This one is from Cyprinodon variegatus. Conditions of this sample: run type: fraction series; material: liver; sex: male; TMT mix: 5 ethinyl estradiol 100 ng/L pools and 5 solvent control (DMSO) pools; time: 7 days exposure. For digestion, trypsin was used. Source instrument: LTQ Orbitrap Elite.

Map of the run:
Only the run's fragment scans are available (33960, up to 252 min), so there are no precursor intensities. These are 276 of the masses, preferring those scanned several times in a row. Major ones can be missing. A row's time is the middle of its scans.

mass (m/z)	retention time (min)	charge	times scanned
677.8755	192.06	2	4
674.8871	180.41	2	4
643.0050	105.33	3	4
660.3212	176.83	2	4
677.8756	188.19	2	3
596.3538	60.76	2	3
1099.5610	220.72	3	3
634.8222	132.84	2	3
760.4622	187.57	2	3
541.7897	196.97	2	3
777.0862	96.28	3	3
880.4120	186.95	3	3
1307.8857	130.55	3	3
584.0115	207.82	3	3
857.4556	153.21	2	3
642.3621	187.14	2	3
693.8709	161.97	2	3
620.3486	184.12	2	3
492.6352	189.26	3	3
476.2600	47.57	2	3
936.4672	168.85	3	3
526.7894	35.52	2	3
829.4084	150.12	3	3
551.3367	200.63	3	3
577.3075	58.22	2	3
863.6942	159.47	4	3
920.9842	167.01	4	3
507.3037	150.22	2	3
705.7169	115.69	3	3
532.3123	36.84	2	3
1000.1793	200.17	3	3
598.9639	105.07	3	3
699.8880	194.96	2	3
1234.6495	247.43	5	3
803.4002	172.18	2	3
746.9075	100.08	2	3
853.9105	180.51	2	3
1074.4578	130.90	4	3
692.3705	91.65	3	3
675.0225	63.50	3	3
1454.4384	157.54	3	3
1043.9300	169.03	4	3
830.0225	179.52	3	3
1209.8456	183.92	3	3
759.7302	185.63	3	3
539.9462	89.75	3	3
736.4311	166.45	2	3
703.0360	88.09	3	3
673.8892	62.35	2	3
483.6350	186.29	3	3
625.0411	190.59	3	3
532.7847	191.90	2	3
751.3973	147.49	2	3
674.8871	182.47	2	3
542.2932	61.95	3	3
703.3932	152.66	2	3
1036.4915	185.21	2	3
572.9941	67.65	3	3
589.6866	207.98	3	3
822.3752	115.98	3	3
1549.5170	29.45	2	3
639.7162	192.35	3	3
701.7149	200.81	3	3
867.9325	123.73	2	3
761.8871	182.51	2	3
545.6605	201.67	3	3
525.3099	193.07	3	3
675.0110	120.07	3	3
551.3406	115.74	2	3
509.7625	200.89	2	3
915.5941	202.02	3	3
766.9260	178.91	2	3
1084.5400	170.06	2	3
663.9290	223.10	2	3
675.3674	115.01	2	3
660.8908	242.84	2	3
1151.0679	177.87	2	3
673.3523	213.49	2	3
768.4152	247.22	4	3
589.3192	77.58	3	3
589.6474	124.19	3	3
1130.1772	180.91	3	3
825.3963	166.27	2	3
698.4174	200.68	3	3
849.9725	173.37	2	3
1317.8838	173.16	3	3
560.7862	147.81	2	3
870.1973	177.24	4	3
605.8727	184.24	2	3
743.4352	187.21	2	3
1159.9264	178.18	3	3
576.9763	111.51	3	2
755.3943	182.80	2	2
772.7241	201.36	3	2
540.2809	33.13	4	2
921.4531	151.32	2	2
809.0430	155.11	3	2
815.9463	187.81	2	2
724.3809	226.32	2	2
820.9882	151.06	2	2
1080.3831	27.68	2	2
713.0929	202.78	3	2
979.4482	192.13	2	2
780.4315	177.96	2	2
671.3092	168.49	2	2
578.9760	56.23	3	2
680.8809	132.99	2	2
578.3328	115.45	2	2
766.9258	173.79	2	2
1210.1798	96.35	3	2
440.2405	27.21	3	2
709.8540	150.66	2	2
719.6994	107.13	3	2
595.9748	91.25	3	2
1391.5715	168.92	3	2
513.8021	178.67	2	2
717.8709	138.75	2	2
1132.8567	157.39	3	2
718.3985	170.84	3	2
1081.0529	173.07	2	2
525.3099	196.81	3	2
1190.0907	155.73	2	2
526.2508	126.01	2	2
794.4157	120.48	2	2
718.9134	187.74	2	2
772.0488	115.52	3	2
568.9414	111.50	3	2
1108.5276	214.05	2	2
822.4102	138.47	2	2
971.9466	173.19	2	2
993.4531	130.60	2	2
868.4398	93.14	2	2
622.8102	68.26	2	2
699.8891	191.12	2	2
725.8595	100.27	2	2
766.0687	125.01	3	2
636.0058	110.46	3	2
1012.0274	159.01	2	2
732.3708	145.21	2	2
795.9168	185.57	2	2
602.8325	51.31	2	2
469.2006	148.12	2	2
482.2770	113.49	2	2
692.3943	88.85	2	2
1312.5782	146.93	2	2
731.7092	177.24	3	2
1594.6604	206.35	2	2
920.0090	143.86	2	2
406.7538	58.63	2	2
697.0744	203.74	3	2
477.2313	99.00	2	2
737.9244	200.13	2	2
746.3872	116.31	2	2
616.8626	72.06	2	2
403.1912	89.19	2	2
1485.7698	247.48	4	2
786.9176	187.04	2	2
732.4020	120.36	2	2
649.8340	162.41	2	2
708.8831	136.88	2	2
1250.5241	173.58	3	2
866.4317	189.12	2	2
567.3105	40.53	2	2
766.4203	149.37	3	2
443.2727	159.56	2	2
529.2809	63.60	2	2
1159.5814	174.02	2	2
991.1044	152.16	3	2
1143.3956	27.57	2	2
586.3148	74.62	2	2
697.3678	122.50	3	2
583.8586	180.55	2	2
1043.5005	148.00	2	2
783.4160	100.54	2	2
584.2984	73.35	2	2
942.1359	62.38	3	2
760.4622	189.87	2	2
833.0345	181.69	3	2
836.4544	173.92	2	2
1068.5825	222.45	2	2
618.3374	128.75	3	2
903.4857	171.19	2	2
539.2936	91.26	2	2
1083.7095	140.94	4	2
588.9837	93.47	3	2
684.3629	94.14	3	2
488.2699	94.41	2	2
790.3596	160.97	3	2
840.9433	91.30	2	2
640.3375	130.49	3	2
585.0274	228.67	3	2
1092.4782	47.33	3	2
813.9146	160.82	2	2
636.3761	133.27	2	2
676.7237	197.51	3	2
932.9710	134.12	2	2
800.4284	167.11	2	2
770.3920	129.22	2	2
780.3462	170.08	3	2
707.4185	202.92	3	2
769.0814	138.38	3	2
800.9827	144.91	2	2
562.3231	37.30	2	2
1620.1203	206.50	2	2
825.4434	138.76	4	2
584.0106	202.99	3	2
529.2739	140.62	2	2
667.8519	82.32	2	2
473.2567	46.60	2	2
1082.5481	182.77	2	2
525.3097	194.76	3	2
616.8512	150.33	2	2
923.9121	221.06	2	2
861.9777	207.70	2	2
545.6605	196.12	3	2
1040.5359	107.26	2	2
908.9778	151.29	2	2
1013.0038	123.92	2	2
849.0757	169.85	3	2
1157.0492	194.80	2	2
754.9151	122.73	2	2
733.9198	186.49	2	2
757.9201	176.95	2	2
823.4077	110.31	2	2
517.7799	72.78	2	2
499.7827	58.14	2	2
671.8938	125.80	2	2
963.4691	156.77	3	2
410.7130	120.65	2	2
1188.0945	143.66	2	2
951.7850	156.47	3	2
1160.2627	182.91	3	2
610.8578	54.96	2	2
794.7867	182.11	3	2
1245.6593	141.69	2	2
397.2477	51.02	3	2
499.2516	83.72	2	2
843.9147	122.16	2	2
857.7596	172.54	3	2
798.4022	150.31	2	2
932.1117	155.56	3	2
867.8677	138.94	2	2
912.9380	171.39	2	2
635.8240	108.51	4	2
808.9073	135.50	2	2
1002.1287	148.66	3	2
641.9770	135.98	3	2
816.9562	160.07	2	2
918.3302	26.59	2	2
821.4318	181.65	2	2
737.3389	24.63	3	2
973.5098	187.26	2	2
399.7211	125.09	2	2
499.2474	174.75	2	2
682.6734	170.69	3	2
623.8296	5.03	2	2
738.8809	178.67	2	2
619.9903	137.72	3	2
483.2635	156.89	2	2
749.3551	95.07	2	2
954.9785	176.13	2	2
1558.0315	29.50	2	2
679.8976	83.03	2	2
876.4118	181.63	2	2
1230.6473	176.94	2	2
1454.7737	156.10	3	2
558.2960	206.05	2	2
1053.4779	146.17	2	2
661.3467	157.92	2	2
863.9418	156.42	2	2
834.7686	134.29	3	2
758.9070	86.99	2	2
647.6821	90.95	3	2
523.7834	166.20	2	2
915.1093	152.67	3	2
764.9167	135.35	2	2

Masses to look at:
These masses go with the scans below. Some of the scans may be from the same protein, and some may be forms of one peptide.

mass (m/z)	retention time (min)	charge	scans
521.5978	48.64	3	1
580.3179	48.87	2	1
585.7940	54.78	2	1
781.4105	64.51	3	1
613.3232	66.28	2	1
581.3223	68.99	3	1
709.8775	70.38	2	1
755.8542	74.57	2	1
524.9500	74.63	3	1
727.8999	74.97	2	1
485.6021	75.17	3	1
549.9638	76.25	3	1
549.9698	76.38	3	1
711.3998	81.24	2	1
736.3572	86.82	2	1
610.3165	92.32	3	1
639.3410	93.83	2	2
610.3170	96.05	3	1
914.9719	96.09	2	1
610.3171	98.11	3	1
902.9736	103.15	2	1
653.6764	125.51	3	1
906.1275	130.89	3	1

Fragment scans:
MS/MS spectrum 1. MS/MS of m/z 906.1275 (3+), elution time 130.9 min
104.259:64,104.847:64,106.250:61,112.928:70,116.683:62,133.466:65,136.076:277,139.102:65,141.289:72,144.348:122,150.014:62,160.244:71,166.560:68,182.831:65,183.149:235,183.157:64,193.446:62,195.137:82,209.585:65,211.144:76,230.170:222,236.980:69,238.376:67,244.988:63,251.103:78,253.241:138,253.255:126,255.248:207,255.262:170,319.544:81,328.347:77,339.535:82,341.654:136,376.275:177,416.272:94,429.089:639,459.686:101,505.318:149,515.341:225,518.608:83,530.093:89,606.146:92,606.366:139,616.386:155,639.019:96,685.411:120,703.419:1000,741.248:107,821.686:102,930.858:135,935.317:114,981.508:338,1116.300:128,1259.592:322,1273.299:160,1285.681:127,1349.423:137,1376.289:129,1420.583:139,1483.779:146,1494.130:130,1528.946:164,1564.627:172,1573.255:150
Leading candidate: (+229.16)-SVVTSYDYDAPLTEAGDPTEK(+229.16)
How sure: high
Explained peaks:
* 376.28 = y1
* 505.32 = y2
* 606.37 = y3
* 416.27 = b2
* 515.34 = b3
* 616.39 = b4
* 703.42 = b5
* 981.51 = b7
* 1259.59 = b9
* 685.41 = b5-H2O
* 136.08 = immonium Y
* 230.17 = tag ion

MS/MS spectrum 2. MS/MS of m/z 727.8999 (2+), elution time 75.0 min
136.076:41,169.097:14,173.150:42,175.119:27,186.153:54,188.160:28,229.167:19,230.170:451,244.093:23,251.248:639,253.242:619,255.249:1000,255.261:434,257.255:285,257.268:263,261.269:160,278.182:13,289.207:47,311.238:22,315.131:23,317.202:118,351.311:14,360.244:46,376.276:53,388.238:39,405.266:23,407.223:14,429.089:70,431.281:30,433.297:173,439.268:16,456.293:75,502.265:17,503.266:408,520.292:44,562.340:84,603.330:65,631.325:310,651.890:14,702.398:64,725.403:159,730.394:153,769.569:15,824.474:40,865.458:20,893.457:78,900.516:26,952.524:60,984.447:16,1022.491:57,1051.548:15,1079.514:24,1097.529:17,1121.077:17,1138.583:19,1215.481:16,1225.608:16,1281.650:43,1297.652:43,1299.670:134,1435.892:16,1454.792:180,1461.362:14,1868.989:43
Leading candidate: (+229.16)-SADQVYEGK(+229.16)
How sure: very high
Explained peaks:
* 376.28 = y1
* 433.30 = y2
* 562.34 = y3
* 725.40 = y4
* 824.47 = y5
* 952.52 = y6
* 1138.58 = y8
* 317.20 = b1
* 388.24 = b2
* 503.27 = b3
* 631.33 = b4
* 730.39 = b5
* 893.46 = b6
* 1022.49 = b7
* 1079.51 = b8
* 289.21 = a1
* 360.24 = a2
* 603.33 = a4
* 702.40 = a5
* 865.46 = a6
* 1454.79 = parent
* 315.13 = internal ADQ
* 136.08 = immonium Y
* 230.17 = tag ion

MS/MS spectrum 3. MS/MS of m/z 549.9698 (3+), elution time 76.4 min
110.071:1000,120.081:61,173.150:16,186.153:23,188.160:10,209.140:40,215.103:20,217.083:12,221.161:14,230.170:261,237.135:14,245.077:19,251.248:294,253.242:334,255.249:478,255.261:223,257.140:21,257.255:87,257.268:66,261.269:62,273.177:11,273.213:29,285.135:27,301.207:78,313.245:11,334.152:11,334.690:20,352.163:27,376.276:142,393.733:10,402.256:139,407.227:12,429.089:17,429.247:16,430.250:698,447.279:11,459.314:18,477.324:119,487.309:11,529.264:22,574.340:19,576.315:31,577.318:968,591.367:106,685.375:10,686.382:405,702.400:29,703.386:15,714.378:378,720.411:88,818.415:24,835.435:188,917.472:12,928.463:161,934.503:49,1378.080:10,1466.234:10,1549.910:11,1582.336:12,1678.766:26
Leading candidate: (+229.16)-AEFHVDENTK(+229.16)
How sure: high
Explained peaks:
* 376.28 = y1
* 477.32 = y2
* 591.37 = y3
* 720.41 = y4
* 835.44 = y5
* 934.50 = y6
* 301.21 = b1
* 430.25 = b2
* 577.32 = b3
* 714.38 = b4
* 407.23 = b5 2+
* 529.26 = b7 2+
* 459.31 = y2-H2O
* 574.34 = y3-NH3
* 702.40 = y4-H2O
* 703.39 = y4-NH3
* 818.42 = y5-NH3
* 917.47 = y6-NH3
* 273.21 = a1
* 402.26 = a2
* 686.38 = a4
* 209.14 = internal HV-CO
* 215.10 = internal VD
* 217.08 = internal DE-CO
* 237.14 = internal HV
* 245.08 = internal DE
* 257.14 = internal FH-CO
* 285.14 = internal FH
* 352.16 = internal HVD
* 110.07 = immonium H
* 120.08 = immonium F
* 230.17 = tag ion

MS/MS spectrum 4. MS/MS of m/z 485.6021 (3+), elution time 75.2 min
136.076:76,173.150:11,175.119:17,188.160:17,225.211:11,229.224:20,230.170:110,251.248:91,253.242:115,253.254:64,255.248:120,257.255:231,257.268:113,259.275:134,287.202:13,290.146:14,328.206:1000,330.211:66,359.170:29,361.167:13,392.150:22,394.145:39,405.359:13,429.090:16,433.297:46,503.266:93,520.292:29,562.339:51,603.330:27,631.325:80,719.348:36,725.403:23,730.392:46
Same neutral mass as scan 2, in a different charge state and at about the same time. The peaks in common include scan 2's b3, b4, b5, y2, y3 and y4.
Leading candidate: (+229.16)-SADQVYEGK(+229.16)
How sure: high
Explained peaks:
* 433.30 = y2
* 562.34 = y3
* 725.40 = y4
* 503.27 = b3
* 631.33 = b4
* 730.39 = b5
* 603.33 = a4
* 136.08 = immonium Y
* 230.17 = tag ion

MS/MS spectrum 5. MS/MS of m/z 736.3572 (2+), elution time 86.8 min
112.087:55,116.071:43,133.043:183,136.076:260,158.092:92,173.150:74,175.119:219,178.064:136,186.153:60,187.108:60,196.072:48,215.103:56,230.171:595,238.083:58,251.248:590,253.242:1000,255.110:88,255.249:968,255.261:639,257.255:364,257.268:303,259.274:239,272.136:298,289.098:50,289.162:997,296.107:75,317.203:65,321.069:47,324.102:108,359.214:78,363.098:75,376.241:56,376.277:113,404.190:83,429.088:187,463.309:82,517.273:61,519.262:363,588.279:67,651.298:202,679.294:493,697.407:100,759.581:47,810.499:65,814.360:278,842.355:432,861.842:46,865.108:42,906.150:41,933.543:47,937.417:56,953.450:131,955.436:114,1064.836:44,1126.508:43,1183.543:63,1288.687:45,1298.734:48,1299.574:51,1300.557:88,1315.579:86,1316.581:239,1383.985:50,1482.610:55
Leading candidate: (+229.16)-SSDC(+57.02)YILDNR
How sure: very high
Explained peaks:
* 175.12 = y1
* 289.16 = y2
* 404.19 = y3
* 517.27 = y4
* 953.45 = y7
* 317.20 = b1
* 519.26 = b3
* 679.29 = b4
* 842.36 = b5
* 955.44 = b6
* 1183.54 = b8
* 158.09 = y1-NH3
* 272.14 = y2-NH3
* 376.24 = a2
* 651.30 = a4
* 814.36 = a5
* 363.10 = internal SDC(+57.02)
* 112.09 = immonium R-NH3
* 133.04 = immonium C(cam)
* 136.08 = immonium Y
* 230.17 = tag ion

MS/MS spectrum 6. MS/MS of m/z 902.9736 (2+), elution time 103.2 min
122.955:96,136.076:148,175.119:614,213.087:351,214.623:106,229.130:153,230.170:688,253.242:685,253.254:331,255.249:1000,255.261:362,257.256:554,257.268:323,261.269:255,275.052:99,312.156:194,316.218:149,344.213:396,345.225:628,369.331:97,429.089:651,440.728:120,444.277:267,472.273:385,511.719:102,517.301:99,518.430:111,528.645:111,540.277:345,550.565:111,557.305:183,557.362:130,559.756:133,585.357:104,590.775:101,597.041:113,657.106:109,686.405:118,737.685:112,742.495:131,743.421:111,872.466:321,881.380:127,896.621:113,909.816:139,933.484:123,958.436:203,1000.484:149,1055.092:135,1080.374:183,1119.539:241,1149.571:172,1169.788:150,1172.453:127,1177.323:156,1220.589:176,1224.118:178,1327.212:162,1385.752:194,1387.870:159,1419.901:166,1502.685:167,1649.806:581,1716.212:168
Leading candidate: (+229.16)-NQLTGEYGGVPDVAR
How sure: very high
Explained peaks:
* 175.12 = y1
* 345.23 = y3
* 557.31 = y5
* 933.48 = y9
* 1119.54 = y11
* 1220.59 = y12
* 344.21 = b1
* 472.27 = b2
* 585.36 = b3
* 686.41 = b4
* 743.42 = b5
* 872.47 = b6
* 1149.57 = b9
* 229.13 = y2-NH3
* 540.28 = y5-NH3
* 316.22 = a1
* 444.28 = a2
* 557.36 = a3
* 312.16 = internal VPD
* 136.08 = immonium Y
* 230.17 = tag ion

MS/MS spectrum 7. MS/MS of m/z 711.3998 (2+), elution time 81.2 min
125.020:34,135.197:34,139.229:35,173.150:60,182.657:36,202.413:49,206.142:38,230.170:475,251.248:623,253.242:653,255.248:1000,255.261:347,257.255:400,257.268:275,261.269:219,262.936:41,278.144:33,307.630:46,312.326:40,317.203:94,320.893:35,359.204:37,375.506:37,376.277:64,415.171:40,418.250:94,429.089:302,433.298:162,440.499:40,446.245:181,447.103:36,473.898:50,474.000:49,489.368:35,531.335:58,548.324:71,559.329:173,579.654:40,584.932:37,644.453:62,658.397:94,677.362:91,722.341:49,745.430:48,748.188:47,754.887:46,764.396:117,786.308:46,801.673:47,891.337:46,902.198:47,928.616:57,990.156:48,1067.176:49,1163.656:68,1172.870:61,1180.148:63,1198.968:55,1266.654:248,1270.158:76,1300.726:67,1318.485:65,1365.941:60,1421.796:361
Leading candidate: (+229.16)-SELVSEDGK(+229.16)
How sure: very high
Explained peaks:
* 376.28 = y1
* 433.30 = y2
* 548.32 = y3
* 677.36 = y4
* 764.40 = y5
* 317.20 = b1
* 446.25 = b2
* 559.33 = b3
* 658.40 = b4
* 745.43 = b5
* 418.25 = a2
* 531.34 = a3
* 1421.80 = parent
* 230.17 = tag ion

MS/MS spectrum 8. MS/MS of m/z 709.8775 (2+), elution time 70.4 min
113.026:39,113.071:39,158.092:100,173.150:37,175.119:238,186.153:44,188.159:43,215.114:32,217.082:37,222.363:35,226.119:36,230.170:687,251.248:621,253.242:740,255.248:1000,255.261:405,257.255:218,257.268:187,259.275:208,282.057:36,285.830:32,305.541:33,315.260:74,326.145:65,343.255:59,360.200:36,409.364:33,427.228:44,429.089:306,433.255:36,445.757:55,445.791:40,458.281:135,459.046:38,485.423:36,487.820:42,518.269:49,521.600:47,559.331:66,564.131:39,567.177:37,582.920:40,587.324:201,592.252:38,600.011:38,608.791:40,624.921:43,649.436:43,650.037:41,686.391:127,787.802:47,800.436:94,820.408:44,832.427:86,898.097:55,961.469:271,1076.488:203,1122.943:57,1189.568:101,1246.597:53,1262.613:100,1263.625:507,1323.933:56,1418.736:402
Leading candidate: (+229.16)-IDEVNTSAQGR
How sure: very high
Explained peaks:
* 175.12 = y1
* 360.20 = y3
* 518.27 = y5
* 832.43 = y8
* 961.47 = y9
* 1076.49 = y10
* 343.26 = b1
* 458.28 = b2
* 587.32 = b3
* 686.39 = b4
* 800.44 = b5
* 158.09 = y1-NH3
* 215.11 = y2-NH3
* 315.26 = a1
* 559.33 = a3
* 1418.74 = parent
* 230.17 = tag ion

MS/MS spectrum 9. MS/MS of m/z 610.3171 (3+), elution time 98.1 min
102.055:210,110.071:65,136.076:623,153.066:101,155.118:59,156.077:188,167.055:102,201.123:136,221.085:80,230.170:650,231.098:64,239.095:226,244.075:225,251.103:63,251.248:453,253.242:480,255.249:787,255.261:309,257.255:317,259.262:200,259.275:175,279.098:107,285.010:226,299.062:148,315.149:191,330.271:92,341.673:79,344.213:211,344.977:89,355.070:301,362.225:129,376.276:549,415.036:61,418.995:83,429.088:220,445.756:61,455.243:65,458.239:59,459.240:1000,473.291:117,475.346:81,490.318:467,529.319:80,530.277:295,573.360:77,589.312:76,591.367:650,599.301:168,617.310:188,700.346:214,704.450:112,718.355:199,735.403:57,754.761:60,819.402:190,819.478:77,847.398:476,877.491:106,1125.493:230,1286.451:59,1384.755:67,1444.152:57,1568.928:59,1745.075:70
Leading candidate: (+229.16)-NN(+0.98)ASTEYDLTNK(+229.16)
How sure: high
Explained peaks:
* 376.28 = y1
* 490.32 = y2
* 591.37 = y3
* 704.45 = y4
* 819.48 = y5
* 344.21 = b1
* 459.24 = b2
* 530.28 = b3
* 617.31 = b4
* 718.36 = b5
* 847.40 = b6
* 1125.49 = b8
* 473.29 = y2-NH3
* 573.36 = y3-H2O
* 599.30 = b4-H2O
* 700.35 = b5-H2O
* 589.31 = a4
* 819.40 = a6
* 231.10 = internal TE
* 251.10 = internal YD-CO
* 279.10 = internal YD
* 102.06 = immonium E
* 136.08 = immonium Y
* 230.17 = tag ion

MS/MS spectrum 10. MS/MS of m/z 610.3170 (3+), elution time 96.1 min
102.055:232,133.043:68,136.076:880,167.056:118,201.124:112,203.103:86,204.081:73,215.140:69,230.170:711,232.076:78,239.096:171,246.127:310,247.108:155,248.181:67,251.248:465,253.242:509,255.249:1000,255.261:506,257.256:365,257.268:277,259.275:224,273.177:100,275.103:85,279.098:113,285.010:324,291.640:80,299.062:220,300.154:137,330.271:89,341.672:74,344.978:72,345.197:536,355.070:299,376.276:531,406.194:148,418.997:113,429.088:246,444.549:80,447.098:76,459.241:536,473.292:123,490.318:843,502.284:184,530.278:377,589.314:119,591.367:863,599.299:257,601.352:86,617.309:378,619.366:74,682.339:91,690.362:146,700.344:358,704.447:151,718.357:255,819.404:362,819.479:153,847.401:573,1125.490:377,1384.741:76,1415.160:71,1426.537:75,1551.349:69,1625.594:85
Same precursor as scan 9, but 2 min earlier. A modification may sit on another residue here, which would move the fragments between the two sites. Shared peaks include scan 9's b5, b6, b8, y1, y2, y3, y4 and y5.
Leading candidate: (+229.16)-N(+0.98)NASTEYDLTNK(+229.16)
How sure: very high
Explained peaks:
* 376.28 = y1
* 490.32 = y2
* 591.37 = y3
* 704.45 = y4
* 819.48 = y5
* 345.20 = b1
* 459.24 = b2
* 530.28 = b3
* 617.31 = b4
* 718.36 = b5
* 847.40 = b6
* 1125.49 = b8
* 473.29 = y2-NH3
* 599.30 = b4-H2O
* 700.34 = b5-H2O
* 502.28 = a3
* 589.31 = a4
* 690.36 = a5
* 819.40 = a6
* 215.14 = internal LT
* 279.10 = internal YD
* 102.06 = immonium E
* 136.08 = immonium Y
* 230.17 = tag ion

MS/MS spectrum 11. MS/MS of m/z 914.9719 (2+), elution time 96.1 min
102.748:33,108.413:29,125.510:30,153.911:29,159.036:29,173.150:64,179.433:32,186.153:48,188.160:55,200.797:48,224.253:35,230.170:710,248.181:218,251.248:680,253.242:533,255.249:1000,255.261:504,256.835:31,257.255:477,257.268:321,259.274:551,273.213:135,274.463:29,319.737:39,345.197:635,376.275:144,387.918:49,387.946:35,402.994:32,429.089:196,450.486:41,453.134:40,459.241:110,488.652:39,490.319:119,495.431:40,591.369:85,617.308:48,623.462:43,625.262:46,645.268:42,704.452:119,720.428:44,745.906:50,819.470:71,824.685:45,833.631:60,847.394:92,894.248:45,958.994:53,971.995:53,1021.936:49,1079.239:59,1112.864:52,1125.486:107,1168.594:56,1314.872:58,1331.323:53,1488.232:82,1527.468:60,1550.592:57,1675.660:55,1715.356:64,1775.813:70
The same neutral mass as scan 10, in a different charge state and at about the same time. Recurring here: that scan's b4, b6, b8, y1, y2, y3, y4 and y5.
Leading candidate: (+229.16)-N(+0.98)NASTEYDLTNK(+229.16)
How sure: very high
Explained peaks:
* 376.28 = y1
* 490.32 = y2
* 591.37 = y3
* 704.45 = y4
* 819.47 = y5
* 345.20 = b1
* 459.24 = b2
* 617.31 = b4
* 847.39 = b6
* 1125.49 = b8
* 230.17 = tag ion

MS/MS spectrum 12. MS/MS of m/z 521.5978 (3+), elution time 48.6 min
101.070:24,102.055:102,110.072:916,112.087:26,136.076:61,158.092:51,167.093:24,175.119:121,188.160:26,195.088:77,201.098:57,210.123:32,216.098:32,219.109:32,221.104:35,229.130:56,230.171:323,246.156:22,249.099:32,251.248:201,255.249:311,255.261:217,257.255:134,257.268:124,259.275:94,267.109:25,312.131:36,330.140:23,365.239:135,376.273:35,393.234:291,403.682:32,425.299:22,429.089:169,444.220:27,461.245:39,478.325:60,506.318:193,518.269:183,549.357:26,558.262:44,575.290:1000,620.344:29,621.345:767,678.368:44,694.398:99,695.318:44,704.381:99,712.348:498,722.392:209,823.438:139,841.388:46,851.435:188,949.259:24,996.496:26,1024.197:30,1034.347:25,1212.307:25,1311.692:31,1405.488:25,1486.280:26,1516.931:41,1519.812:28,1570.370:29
Leading candidate: (+229.16)-YIDTEHGGSQAR
How sure: very high
Explained peaks:
* 175.12 = y1
* 246.16 = y2
* 461.25 = y4
* 518.27 = y5
* 575.29 = y6
* 712.35 = y7
* 841.39 = y8
* 393.23 = b1
* 506.32 = b2
* 621.35 = b3
* 722.39 = b4
* 851.44 = b5
* 158.09 = y1-NH3
* 229.13 = y2-NH3
* 444.22 = y4-NH3
* 558.26 = y6-NH3
* 695.32 = y7-NH3
* 704.38 = b4-H2O
* 365.24 = a1
* 478.33 = a2
* 694.40 = a4
* 823.44 = a5
* 167.09 = internal HG-CO
* 195.09 = internal HG
* 216.10 = internal SQ
* 249.10 = internal EH-H2O
* 267.11 = internal EH
* 330.14 = internal GGSQ
* 101.07 = immonium Q
* 102.06 = immonium E
* 110.07 = immonium H
* 112.09 = immonium R-NH3
* 136.08 = immonium Y
* 230.17 = tag ion

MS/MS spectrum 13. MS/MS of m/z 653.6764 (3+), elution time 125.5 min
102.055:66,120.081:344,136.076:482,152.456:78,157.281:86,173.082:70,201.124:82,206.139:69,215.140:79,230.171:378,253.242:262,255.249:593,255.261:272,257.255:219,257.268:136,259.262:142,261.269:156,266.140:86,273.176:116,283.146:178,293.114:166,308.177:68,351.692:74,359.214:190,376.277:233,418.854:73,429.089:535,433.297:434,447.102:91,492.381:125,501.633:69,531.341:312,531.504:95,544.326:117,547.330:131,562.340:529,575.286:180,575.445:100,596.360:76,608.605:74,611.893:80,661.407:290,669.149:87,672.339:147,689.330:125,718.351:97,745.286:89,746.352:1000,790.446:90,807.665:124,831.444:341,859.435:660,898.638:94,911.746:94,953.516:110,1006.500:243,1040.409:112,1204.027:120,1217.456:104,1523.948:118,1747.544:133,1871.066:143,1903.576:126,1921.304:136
Leading candidate: (+229.16)-ESENGIFYEVEGK(+229.16)
How sure: very high
Explained peaks:
* 376.28 = y1
* 433.30 = y2
* 562.34 = y3
* 661.41 = y4
* 790.45 = y5
* 953.52 = y6
* 359.21 = b1
* 575.29 = b3
* 689.33 = b4
* 746.35 = b5
* 859.44 = b6
* 1006.50 = b7
* 544.33 = y3-H2O
* 718.35 = a5
* 831.44 = a6
* 293.11 = internal YE
* 102.06 = immonium E
* 120.08 = immonium F
* 136.08 = immonium Y
* 230.17 = tag ion

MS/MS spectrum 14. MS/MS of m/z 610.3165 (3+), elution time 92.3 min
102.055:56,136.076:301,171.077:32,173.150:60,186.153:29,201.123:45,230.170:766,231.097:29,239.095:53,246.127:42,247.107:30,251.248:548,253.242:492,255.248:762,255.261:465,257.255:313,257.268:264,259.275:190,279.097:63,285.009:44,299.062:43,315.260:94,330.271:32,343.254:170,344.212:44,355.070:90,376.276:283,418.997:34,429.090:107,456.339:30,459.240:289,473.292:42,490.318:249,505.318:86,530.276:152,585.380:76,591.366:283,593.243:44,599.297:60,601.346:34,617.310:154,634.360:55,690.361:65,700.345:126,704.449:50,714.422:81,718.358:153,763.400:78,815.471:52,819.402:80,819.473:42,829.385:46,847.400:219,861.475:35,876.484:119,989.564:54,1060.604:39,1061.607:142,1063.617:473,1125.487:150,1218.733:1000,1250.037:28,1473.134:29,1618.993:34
Same precursor as scan 10, but 4 min earlier. A modification may sit on another residue here, which would move the fragments between the two sites. The peaks in common include scan 10's b5, b6, b8, y1, y2, y3, y4 and y5.
Leading candidate: (+229.16)-NN(+0.98)ASTEYDLTNK(+229.16)
How sure: high
Explained peaks:
* 376.28 = y1
* 490.32 = y2
* 591.37 = y3
* 704.45 = y4
* 819.47 = y5
* 344.21 = b1
* 459.24 = b2
* 530.28 = b3
* 617.31 = b4
* 718.36 = b5
* 847.40 = b6
* 1125.49 = b8
* 473.29 = y2-NH3
* 599.30 = b4-H2O
* 700.35 = b5-H2O
* 829.39 = b6-H2O
* 690.36 = a5
* 819.40 = a6
* 102.06 = immonium E
* 136.08 = immonium Y
* 230.17 = tag ion

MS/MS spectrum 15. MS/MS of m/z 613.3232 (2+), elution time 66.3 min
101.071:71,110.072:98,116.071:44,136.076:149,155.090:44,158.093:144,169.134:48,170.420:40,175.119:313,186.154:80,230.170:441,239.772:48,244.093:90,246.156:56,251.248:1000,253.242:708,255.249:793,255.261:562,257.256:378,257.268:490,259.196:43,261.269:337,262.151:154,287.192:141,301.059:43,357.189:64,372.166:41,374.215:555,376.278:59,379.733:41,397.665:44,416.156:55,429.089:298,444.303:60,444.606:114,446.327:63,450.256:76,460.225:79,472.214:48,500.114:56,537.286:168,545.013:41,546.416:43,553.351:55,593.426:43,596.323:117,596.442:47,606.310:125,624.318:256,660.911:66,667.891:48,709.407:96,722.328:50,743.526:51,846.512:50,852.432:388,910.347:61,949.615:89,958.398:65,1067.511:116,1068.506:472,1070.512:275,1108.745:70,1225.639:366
Leading candidate: (+229.16)-GYSSLDQAR
How sure: very high
Explained peaks:
* 175.12 = y1
* 246.16 = y2
* 374.22 = y3
* 287.19 = b1
* 450.26 = b2
* 537.29 = b3
* 624.32 = b4
* 852.43 = b6
* 158.09 = y1-NH3
* 357.19 = y3-NH3
* 472.21 = y4-NH3
* 606.31 = b4-H2O
* 259.20 = a1
* 596.32 = a4
* 1225.64 = parent
* 101.07 = immonium Q
* 136.08 = immonium Y
* 230.17 = tag ion

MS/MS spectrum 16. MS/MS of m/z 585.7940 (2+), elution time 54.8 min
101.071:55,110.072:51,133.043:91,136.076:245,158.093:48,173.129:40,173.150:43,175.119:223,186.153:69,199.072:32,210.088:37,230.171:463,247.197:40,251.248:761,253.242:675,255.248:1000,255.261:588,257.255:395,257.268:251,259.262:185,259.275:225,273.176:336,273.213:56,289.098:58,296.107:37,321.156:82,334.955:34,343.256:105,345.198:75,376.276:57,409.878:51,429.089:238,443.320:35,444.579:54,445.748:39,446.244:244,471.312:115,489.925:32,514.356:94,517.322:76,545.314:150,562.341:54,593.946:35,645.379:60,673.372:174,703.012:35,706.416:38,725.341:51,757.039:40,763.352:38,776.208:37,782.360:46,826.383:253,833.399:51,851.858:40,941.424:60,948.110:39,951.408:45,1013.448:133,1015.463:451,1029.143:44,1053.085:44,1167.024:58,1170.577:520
Leading candidate: (+229.16)-DTVQC(+57.02)YR
How sure: high
Explained peaks:
* 175.12 = y1
* 725.34 = y5
* 826.38 = y6
* 345.20 = b1
* 446.24 = b2
* 545.31 = b3
* 673.37 = b4
* 833.40 = b5
* 158.09 = y1-NH3
* 321.16 = y2-NH3
* 517.32 = a3
* 645.38 = a4
* 1170.58 = parent
* 101.07 = immonium Q
* 133.04 = immonium C(cam)
* 136.08 = immonium Y
* 230.17 = tag ion

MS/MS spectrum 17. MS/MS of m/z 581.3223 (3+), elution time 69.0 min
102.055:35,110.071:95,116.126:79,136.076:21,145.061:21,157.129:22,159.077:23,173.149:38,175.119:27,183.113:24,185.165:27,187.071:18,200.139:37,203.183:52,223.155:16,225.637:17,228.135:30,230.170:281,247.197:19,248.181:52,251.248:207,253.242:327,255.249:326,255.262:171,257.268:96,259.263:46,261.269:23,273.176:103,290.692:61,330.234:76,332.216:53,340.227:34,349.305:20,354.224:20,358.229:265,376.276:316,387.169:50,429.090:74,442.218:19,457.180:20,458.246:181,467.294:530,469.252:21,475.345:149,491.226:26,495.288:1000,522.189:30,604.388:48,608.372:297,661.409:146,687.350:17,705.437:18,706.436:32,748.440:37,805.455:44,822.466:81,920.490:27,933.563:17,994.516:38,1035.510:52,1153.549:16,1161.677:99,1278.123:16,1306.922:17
Leading candidate: (+229.16)-QHLVDDGSGEVK(+229.16)
How sure: very high
Explained peaks:
* 376.28 = y1
* 475.35 = y2
* 604.39 = y3
* 661.41 = y4
* 748.44 = y5
* 805.46 = y6
* 920.49 = y7
* 1035.51 = y8
* 358.23 = b1
* 495.29 = b2
* 608.37 = b3
* 354.22 = b4 2+
* 822.47 = b5
* 469.25 = b6 2+
* 994.52 = b7
* 330.23 = a1
* 467.29 = a2
* 145.06 = internal GS
* 159.08 = internal GE-CO
* 187.07 = internal GE
* 102.06 = immonium E
* 110.07 = immonium H
* 230.17 = tag ion

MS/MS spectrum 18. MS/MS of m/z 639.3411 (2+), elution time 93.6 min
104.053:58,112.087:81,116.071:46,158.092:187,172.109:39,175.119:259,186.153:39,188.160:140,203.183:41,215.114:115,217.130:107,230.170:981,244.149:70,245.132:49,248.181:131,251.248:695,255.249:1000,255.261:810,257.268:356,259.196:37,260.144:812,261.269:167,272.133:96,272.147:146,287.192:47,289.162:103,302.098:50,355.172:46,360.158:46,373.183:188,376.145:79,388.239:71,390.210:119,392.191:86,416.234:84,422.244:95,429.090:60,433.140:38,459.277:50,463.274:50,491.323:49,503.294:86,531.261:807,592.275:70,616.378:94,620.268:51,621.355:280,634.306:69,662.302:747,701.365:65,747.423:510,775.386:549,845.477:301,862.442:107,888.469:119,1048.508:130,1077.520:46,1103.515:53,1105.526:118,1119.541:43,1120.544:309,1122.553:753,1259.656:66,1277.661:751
Leading candidate: (+229.16)-GEDMLITGGR
How sure: very high
Explained peaks:
* 175.12 = y1
* 289.16 = y3
* 390.21 = y4
* 503.29 = y5
* 616.38 = y6
* 747.42 = y7
* 862.44 = y8
* 287.19 = b1
* 416.23 = b2
* 531.26 = b3
* 662.30 = b4
* 775.39 = b5
* 888.47 = b6
* 158.09 = y1-NH3
* 215.11 = y2-NH3
* 272.13 = y3-NH3
* 373.18 = y4-NH3
* 259.20 = a1
* 388.24 = a2
* 634.31 = a4
* 360.16 = internal DML
* 104.05 = immonium M
* 112.09 = immonium R-NH3
* 230.17 = tag ion

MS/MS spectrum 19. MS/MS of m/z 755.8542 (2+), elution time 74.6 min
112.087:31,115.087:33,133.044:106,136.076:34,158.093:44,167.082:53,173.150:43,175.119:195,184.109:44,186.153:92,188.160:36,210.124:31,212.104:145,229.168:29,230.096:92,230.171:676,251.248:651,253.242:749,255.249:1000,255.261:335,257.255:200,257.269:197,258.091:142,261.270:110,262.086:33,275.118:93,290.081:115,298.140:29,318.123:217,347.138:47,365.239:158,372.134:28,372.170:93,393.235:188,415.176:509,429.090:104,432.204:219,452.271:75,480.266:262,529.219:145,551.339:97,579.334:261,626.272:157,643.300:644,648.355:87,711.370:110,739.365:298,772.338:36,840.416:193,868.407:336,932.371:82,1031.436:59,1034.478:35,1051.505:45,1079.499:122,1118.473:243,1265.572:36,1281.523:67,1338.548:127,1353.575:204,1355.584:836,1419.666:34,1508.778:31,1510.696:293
Leading candidate: (+229.16)-YSVC(+57.02)EPNPC(+57.02)R
How sure: very high
Explained peaks:
* 175.12 = y1
* 432.20 = y3
* 643.30 = y5
* 772.34 = y6
* 932.37 = y7
* 1031.44 = y8
* 1118.47 = y9
* 393.24 = b1
* 480.27 = b2
* 579.33 = b3
* 739.37 = b4
* 868.41 = b5
* 1079.50 = b7
* 158.09 = y1-NH3
* 318.12 = y2-NH3
* 415.18 = y3-NH3
* 529.22 = y4-NH3
* 626.27 = y5-NH3
* 365.24 = a1
* 452.27 = a2
* 551.34 = a3
* 711.37 = a4
* 840.42 = a5
* 1051.51 = a7
* 1510.70 = parent
* 347.14 = internal SVC(+57.02)
* 372.13 = internal NPC(+57.02)
* 112.09 = immonium R-NH3
* 133.04 = immonium C(cam)
* 136.08 = immonium Y
* 230.17 = tag ion

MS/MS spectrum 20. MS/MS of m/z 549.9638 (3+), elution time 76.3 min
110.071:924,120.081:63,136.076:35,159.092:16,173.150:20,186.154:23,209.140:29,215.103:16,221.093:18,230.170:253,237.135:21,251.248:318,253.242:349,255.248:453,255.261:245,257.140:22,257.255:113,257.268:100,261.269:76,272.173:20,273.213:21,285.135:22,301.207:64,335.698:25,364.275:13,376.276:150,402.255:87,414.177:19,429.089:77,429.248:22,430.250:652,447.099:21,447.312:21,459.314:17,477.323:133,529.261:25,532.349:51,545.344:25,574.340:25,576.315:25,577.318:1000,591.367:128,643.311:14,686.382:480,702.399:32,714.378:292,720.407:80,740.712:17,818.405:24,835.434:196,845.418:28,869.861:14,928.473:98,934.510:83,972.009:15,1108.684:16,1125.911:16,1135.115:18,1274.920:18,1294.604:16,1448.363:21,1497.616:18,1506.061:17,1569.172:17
Same precursor as scan 3 and at about the same time. The peaks in common include that scan's b4, b7 2+, y1, y2, y3, y4, y5 and y6.
Leading candidate: (+229.16)-AEFHVDENTK(+229.16)
How sure: very high
Explained peaks:
* 376.28 = y1
* 477.32 = y2
* 591.37 = y3
* 720.41 = y4
* 835.43 = y5
* 934.51 = y6
* 301.21 = b1
* 430.25 = b2
* 577.32 = b3
* 714.38 = b4
* 928.47 = b6
* 529.26 = b7 2+
* 459.31 = y2-H2O
* 574.34 = y3-NH3
* 702.40 = y4-H2O
* 818.41 = y5-NH3
* 273.21 = a1
* 402.26 = a2
* 686.38 = a4
* 209.14 = internal HV-CO
* 215.10 = internal VD
* 237.14 = internal HV
* 257.14 = internal FH-CO
* 285.14 = internal FH
* 414.18 = internal EFH
* 110.07 = immonium H
* 120.08 = immonium F
* 230.17 = tag ion

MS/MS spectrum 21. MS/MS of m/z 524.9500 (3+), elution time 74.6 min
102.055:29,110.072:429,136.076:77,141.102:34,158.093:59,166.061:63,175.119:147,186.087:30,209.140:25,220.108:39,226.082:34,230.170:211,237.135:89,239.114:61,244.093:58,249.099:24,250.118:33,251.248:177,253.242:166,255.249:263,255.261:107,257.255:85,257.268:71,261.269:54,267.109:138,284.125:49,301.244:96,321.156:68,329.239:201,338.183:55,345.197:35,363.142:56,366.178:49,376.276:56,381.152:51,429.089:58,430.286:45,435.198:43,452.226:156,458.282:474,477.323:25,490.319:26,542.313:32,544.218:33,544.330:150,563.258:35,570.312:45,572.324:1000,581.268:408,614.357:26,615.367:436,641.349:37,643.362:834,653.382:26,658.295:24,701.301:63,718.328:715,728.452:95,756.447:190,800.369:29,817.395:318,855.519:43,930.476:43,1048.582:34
Leading candidate: (+229.16)-VENAIVHENYR
How sure: very high
Explained peaks:
* 175.12 = y1
* 338.18 = y2
* 452.23 = y3
* 581.27 = y4
* 718.33 = y5
* 817.40 = y6
* 930.48 = y7
* 329.24 = b1
* 458.28 = b2
* 572.32 = b3
* 643.36 = b4
* 756.45 = b5
* 855.52 = b6
* 158.09 = y1-NH3
* 321.16 = y2-NH3
* 435.20 = y3-NH3
* 563.26 = y4-H2O
* 701.30 = y5-NH3
* 800.37 = y6-NH3
* 301.24 = a1
* 430.29 = a2
* 544.33 = a3
* 615.37 = a4
* 728.45 = a5
* 186.09 = internal NA
* 209.14 = internal VH-CO
* 226.08 = internal EN-H2O
* 237.14 = internal VH
* 239.11 = internal HE-CO
* 244.09 = internal EN
* 249.10 = internal HE-H2O
* 267.11 = internal HE
* 363.14 = internal HEN-H2O
* 366.18 = internal VHE
* 381.15 = internal HEN
* 544.22 = internal HENY
* 102.06 = immonium E
* 110.07 = immonium H
* 136.08 = immonium Y
* 230.17 = tag ion

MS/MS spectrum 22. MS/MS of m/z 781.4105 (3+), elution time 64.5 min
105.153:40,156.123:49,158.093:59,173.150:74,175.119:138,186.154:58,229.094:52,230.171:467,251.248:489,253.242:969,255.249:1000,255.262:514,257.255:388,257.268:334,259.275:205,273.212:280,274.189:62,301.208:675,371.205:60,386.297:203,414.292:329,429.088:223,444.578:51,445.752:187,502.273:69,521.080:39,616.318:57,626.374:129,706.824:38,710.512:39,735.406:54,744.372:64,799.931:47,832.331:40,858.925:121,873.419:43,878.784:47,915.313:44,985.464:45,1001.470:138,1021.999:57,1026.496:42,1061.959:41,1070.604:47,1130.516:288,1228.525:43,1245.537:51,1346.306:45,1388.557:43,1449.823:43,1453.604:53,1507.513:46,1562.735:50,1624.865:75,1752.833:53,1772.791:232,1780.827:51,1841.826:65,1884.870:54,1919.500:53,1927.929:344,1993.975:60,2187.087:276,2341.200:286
Leading candidate: (+229.16)-AIPDNK(+229.16)DEQEQNNNVR
How sure: very high
Explained peaks:
* 175.12 = y1
* 274.19 = y2
* 502.27 = y4
* 616.32 = y5
* 744.37 = y6
* 873.42 = y7
* 1001.47 = y8
* 1130.52 = y9
* 1245.54 = y10
* 858.93 = y12 2+
* 301.21 = b1
* 414.29 = b2
* 626.37 = b4
* 735.41 = b9 2+
* 799.93 = b10 2+
* 158.09 = y1-NH3
* 371.21 = y3-NH3
* 1228.53 = y10-NH3
* 1026.50 = b14-NH3 2+
* 273.21 = a1
* 386.30 = a2
* 230.17 = tag ion

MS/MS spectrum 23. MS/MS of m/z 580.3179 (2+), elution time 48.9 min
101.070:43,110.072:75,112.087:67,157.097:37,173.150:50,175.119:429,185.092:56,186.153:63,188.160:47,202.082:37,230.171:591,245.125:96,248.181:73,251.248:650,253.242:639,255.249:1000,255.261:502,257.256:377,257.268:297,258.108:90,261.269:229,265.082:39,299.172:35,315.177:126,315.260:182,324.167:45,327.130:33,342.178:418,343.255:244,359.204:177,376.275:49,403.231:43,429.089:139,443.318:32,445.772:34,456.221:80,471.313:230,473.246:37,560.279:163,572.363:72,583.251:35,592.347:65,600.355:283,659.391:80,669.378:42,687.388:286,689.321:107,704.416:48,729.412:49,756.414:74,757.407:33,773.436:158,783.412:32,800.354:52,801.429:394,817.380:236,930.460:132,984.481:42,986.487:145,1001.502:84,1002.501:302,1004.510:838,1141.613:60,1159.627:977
Leading candidate: (+229.16)-LQESNPSR
How sure: very high
Explained peaks:
* 175.12 = y1
* 359.20 = y3
* 473.25 = y4
* 560.28 = y5
* 689.32 = y6
* 817.38 = y7
* 343.26 = b1
* 471.31 = b2
* 600.36 = b3
* 687.39 = b4
* 801.43 = b5
* 245.13 = y2-NH3
* 342.18 = y3-NH3
* 456.22 = y4-NH3
* 800.35 = y7-NH3
* 669.38 = b4-H2O
* 315.26 = a1
* 443.32 = a2
* 572.36 = a3
* 659.39 = a4
* 773.44 = a5
* 1159.63 = parent
* 101.07 = immonium Q
* 112.09 = immonium R-NH3
* 230.17 = tag ion

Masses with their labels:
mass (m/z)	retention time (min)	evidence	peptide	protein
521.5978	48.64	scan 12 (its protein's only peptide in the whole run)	(+229.16)-YIDTEHGGSQAR	Protein transport protein SEC23 (A0A3Q2GNZ3) (rests on one peptide)
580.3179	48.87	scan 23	(+229.16)-LQESNPSR	Translationally-controlled tumor protein homolog (A0A3Q2D464)
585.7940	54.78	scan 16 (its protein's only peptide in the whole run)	(+229.16)-DTVQC(+57.02)YR	Myogenesis-regulating glycosidase (A0A3Q2ED73) (rests on one peptide)
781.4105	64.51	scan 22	(+229.16)-AIPDNK(+229.16)DEQEQNNNVR	Villin-like (A0A3Q2DU36)
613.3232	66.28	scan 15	(+229.16)-GYSSLDQAR	Serpin domain-containing protein (A0A3Q2DLZ7)
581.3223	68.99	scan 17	(+229.16)-QHLVDDGSGEVK(+229.16)	Villin-like (A0A3Q2DU36)
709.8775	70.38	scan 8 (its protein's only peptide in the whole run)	(+229.16)-IDEVNTSAQGR	Ig-like domain-containing protein (A0A3Q2CMM1) (rests on one peptide)
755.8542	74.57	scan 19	(+229.16)-YSVC(+57.02)EPNPC(+57.02)R	trypsin (A0A3Q2EB49)
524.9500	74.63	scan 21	(+229.16)-VENAIVHENYR	trypsin (A0A3Q2EB49)
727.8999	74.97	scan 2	(+229.16)-SADQVYEGK(+229.16)	Aldehyde oxidase 6 (A0A3Q2DJQ9)
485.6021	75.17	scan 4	(+229.16)-SADQVYEGK(+229.16)	Aldehyde oxidase 6 (A0A3Q2DJQ9)
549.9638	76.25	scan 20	(+229.16)-AEFHVDENTK(+229.16)	Serpin domain-containing protein (A0A3Q2DLZ7)
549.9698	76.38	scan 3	(+229.16)-AEFHVDENTK(+229.16)	Serpin domain-containing protein (A0A3Q2DLZ7)
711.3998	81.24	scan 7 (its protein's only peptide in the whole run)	(+229.16)-SELVSEDGK(+229.16)	Guanine nucleotide exchange factor MSS4 (A0A3Q2DVE0) (rests on one peptide)
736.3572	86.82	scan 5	(+229.16)-SSDC(+57.02)YILDNR	Villin-like (A0A3Q2DU36)
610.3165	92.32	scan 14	(+229.16)-NN(+0.98)ASTEYDLTNK(+229.16)	Large ribosomal subunit protein uL3 (A0A3Q2GKK8)
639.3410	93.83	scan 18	(+229.16)-GEDMLITGGR	Aldehyde oxidase 6 (A0A3Q2DJQ9)
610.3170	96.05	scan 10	(+229.16)-N(+0.98)NASTEYDLTNK(+229.16)	Large ribosomal subunit protein uL3 (A0A3Q2GKK8)
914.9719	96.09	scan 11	(+229.16)-N(+0.98)NASTEYDLTNK(+229.16)	Large ribosomal subunit protein uL3 (A0A3Q2GKK8)
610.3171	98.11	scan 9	(+229.16)-NN(+0.98)ASTEYDLTNK(+229.16)	Large ribosomal subunit protein uL3 (A0A3Q2GKK8)
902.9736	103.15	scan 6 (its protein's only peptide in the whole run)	(+229.16)-NQLTGEYGGVPDVAR	Aconitate hydratase, mitochondrial (A0A3Q2CT81) (rests on one peptide)
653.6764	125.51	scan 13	(+229.16)-ESENGIFYEVEGK(+229.16)	Translationally-controlled tumor protein homolog (A0A3Q2D464)
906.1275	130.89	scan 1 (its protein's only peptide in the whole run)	(+229.16)-SVVTSYDYDAPLTEAGDPTEK(+229.16)	Galactosidase, beta 1-like (A0A3Q2GBH5) (rests on one peptide)

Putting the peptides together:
- Scans 2, 4 and 18: 2 peptides of Aldehyde oxidase 6 (A0A3Q2DJQ9). These scans cover residues 728-736 and 833-842 of its 1332 residues.
- Scans 3, 15 and 20: 2 peptides of Serpin domain-containing protein (A0A3Q2DLZ7). These scans cover residues 95-103 and 218-227 of its 406 residues.
- Scans 5, 17 and 22: 3 peptides of Villin-like (A0A3Q2DU36). These scans cover residues 240-255, 283-292 and 391-402 of its 851 residues.
- Scans 13 and 23: 2 peptides of Translationally-controlled tumor protein homolog (A0A3Q2D464). These scans cover residues 22-34 and 101-108 of its 170 residues.
- Scans 19 and 21: 2 peptides of trypsin (A0A3Q2EB49). These scans cover residues 208-217 and 474-484 of its 642 residues.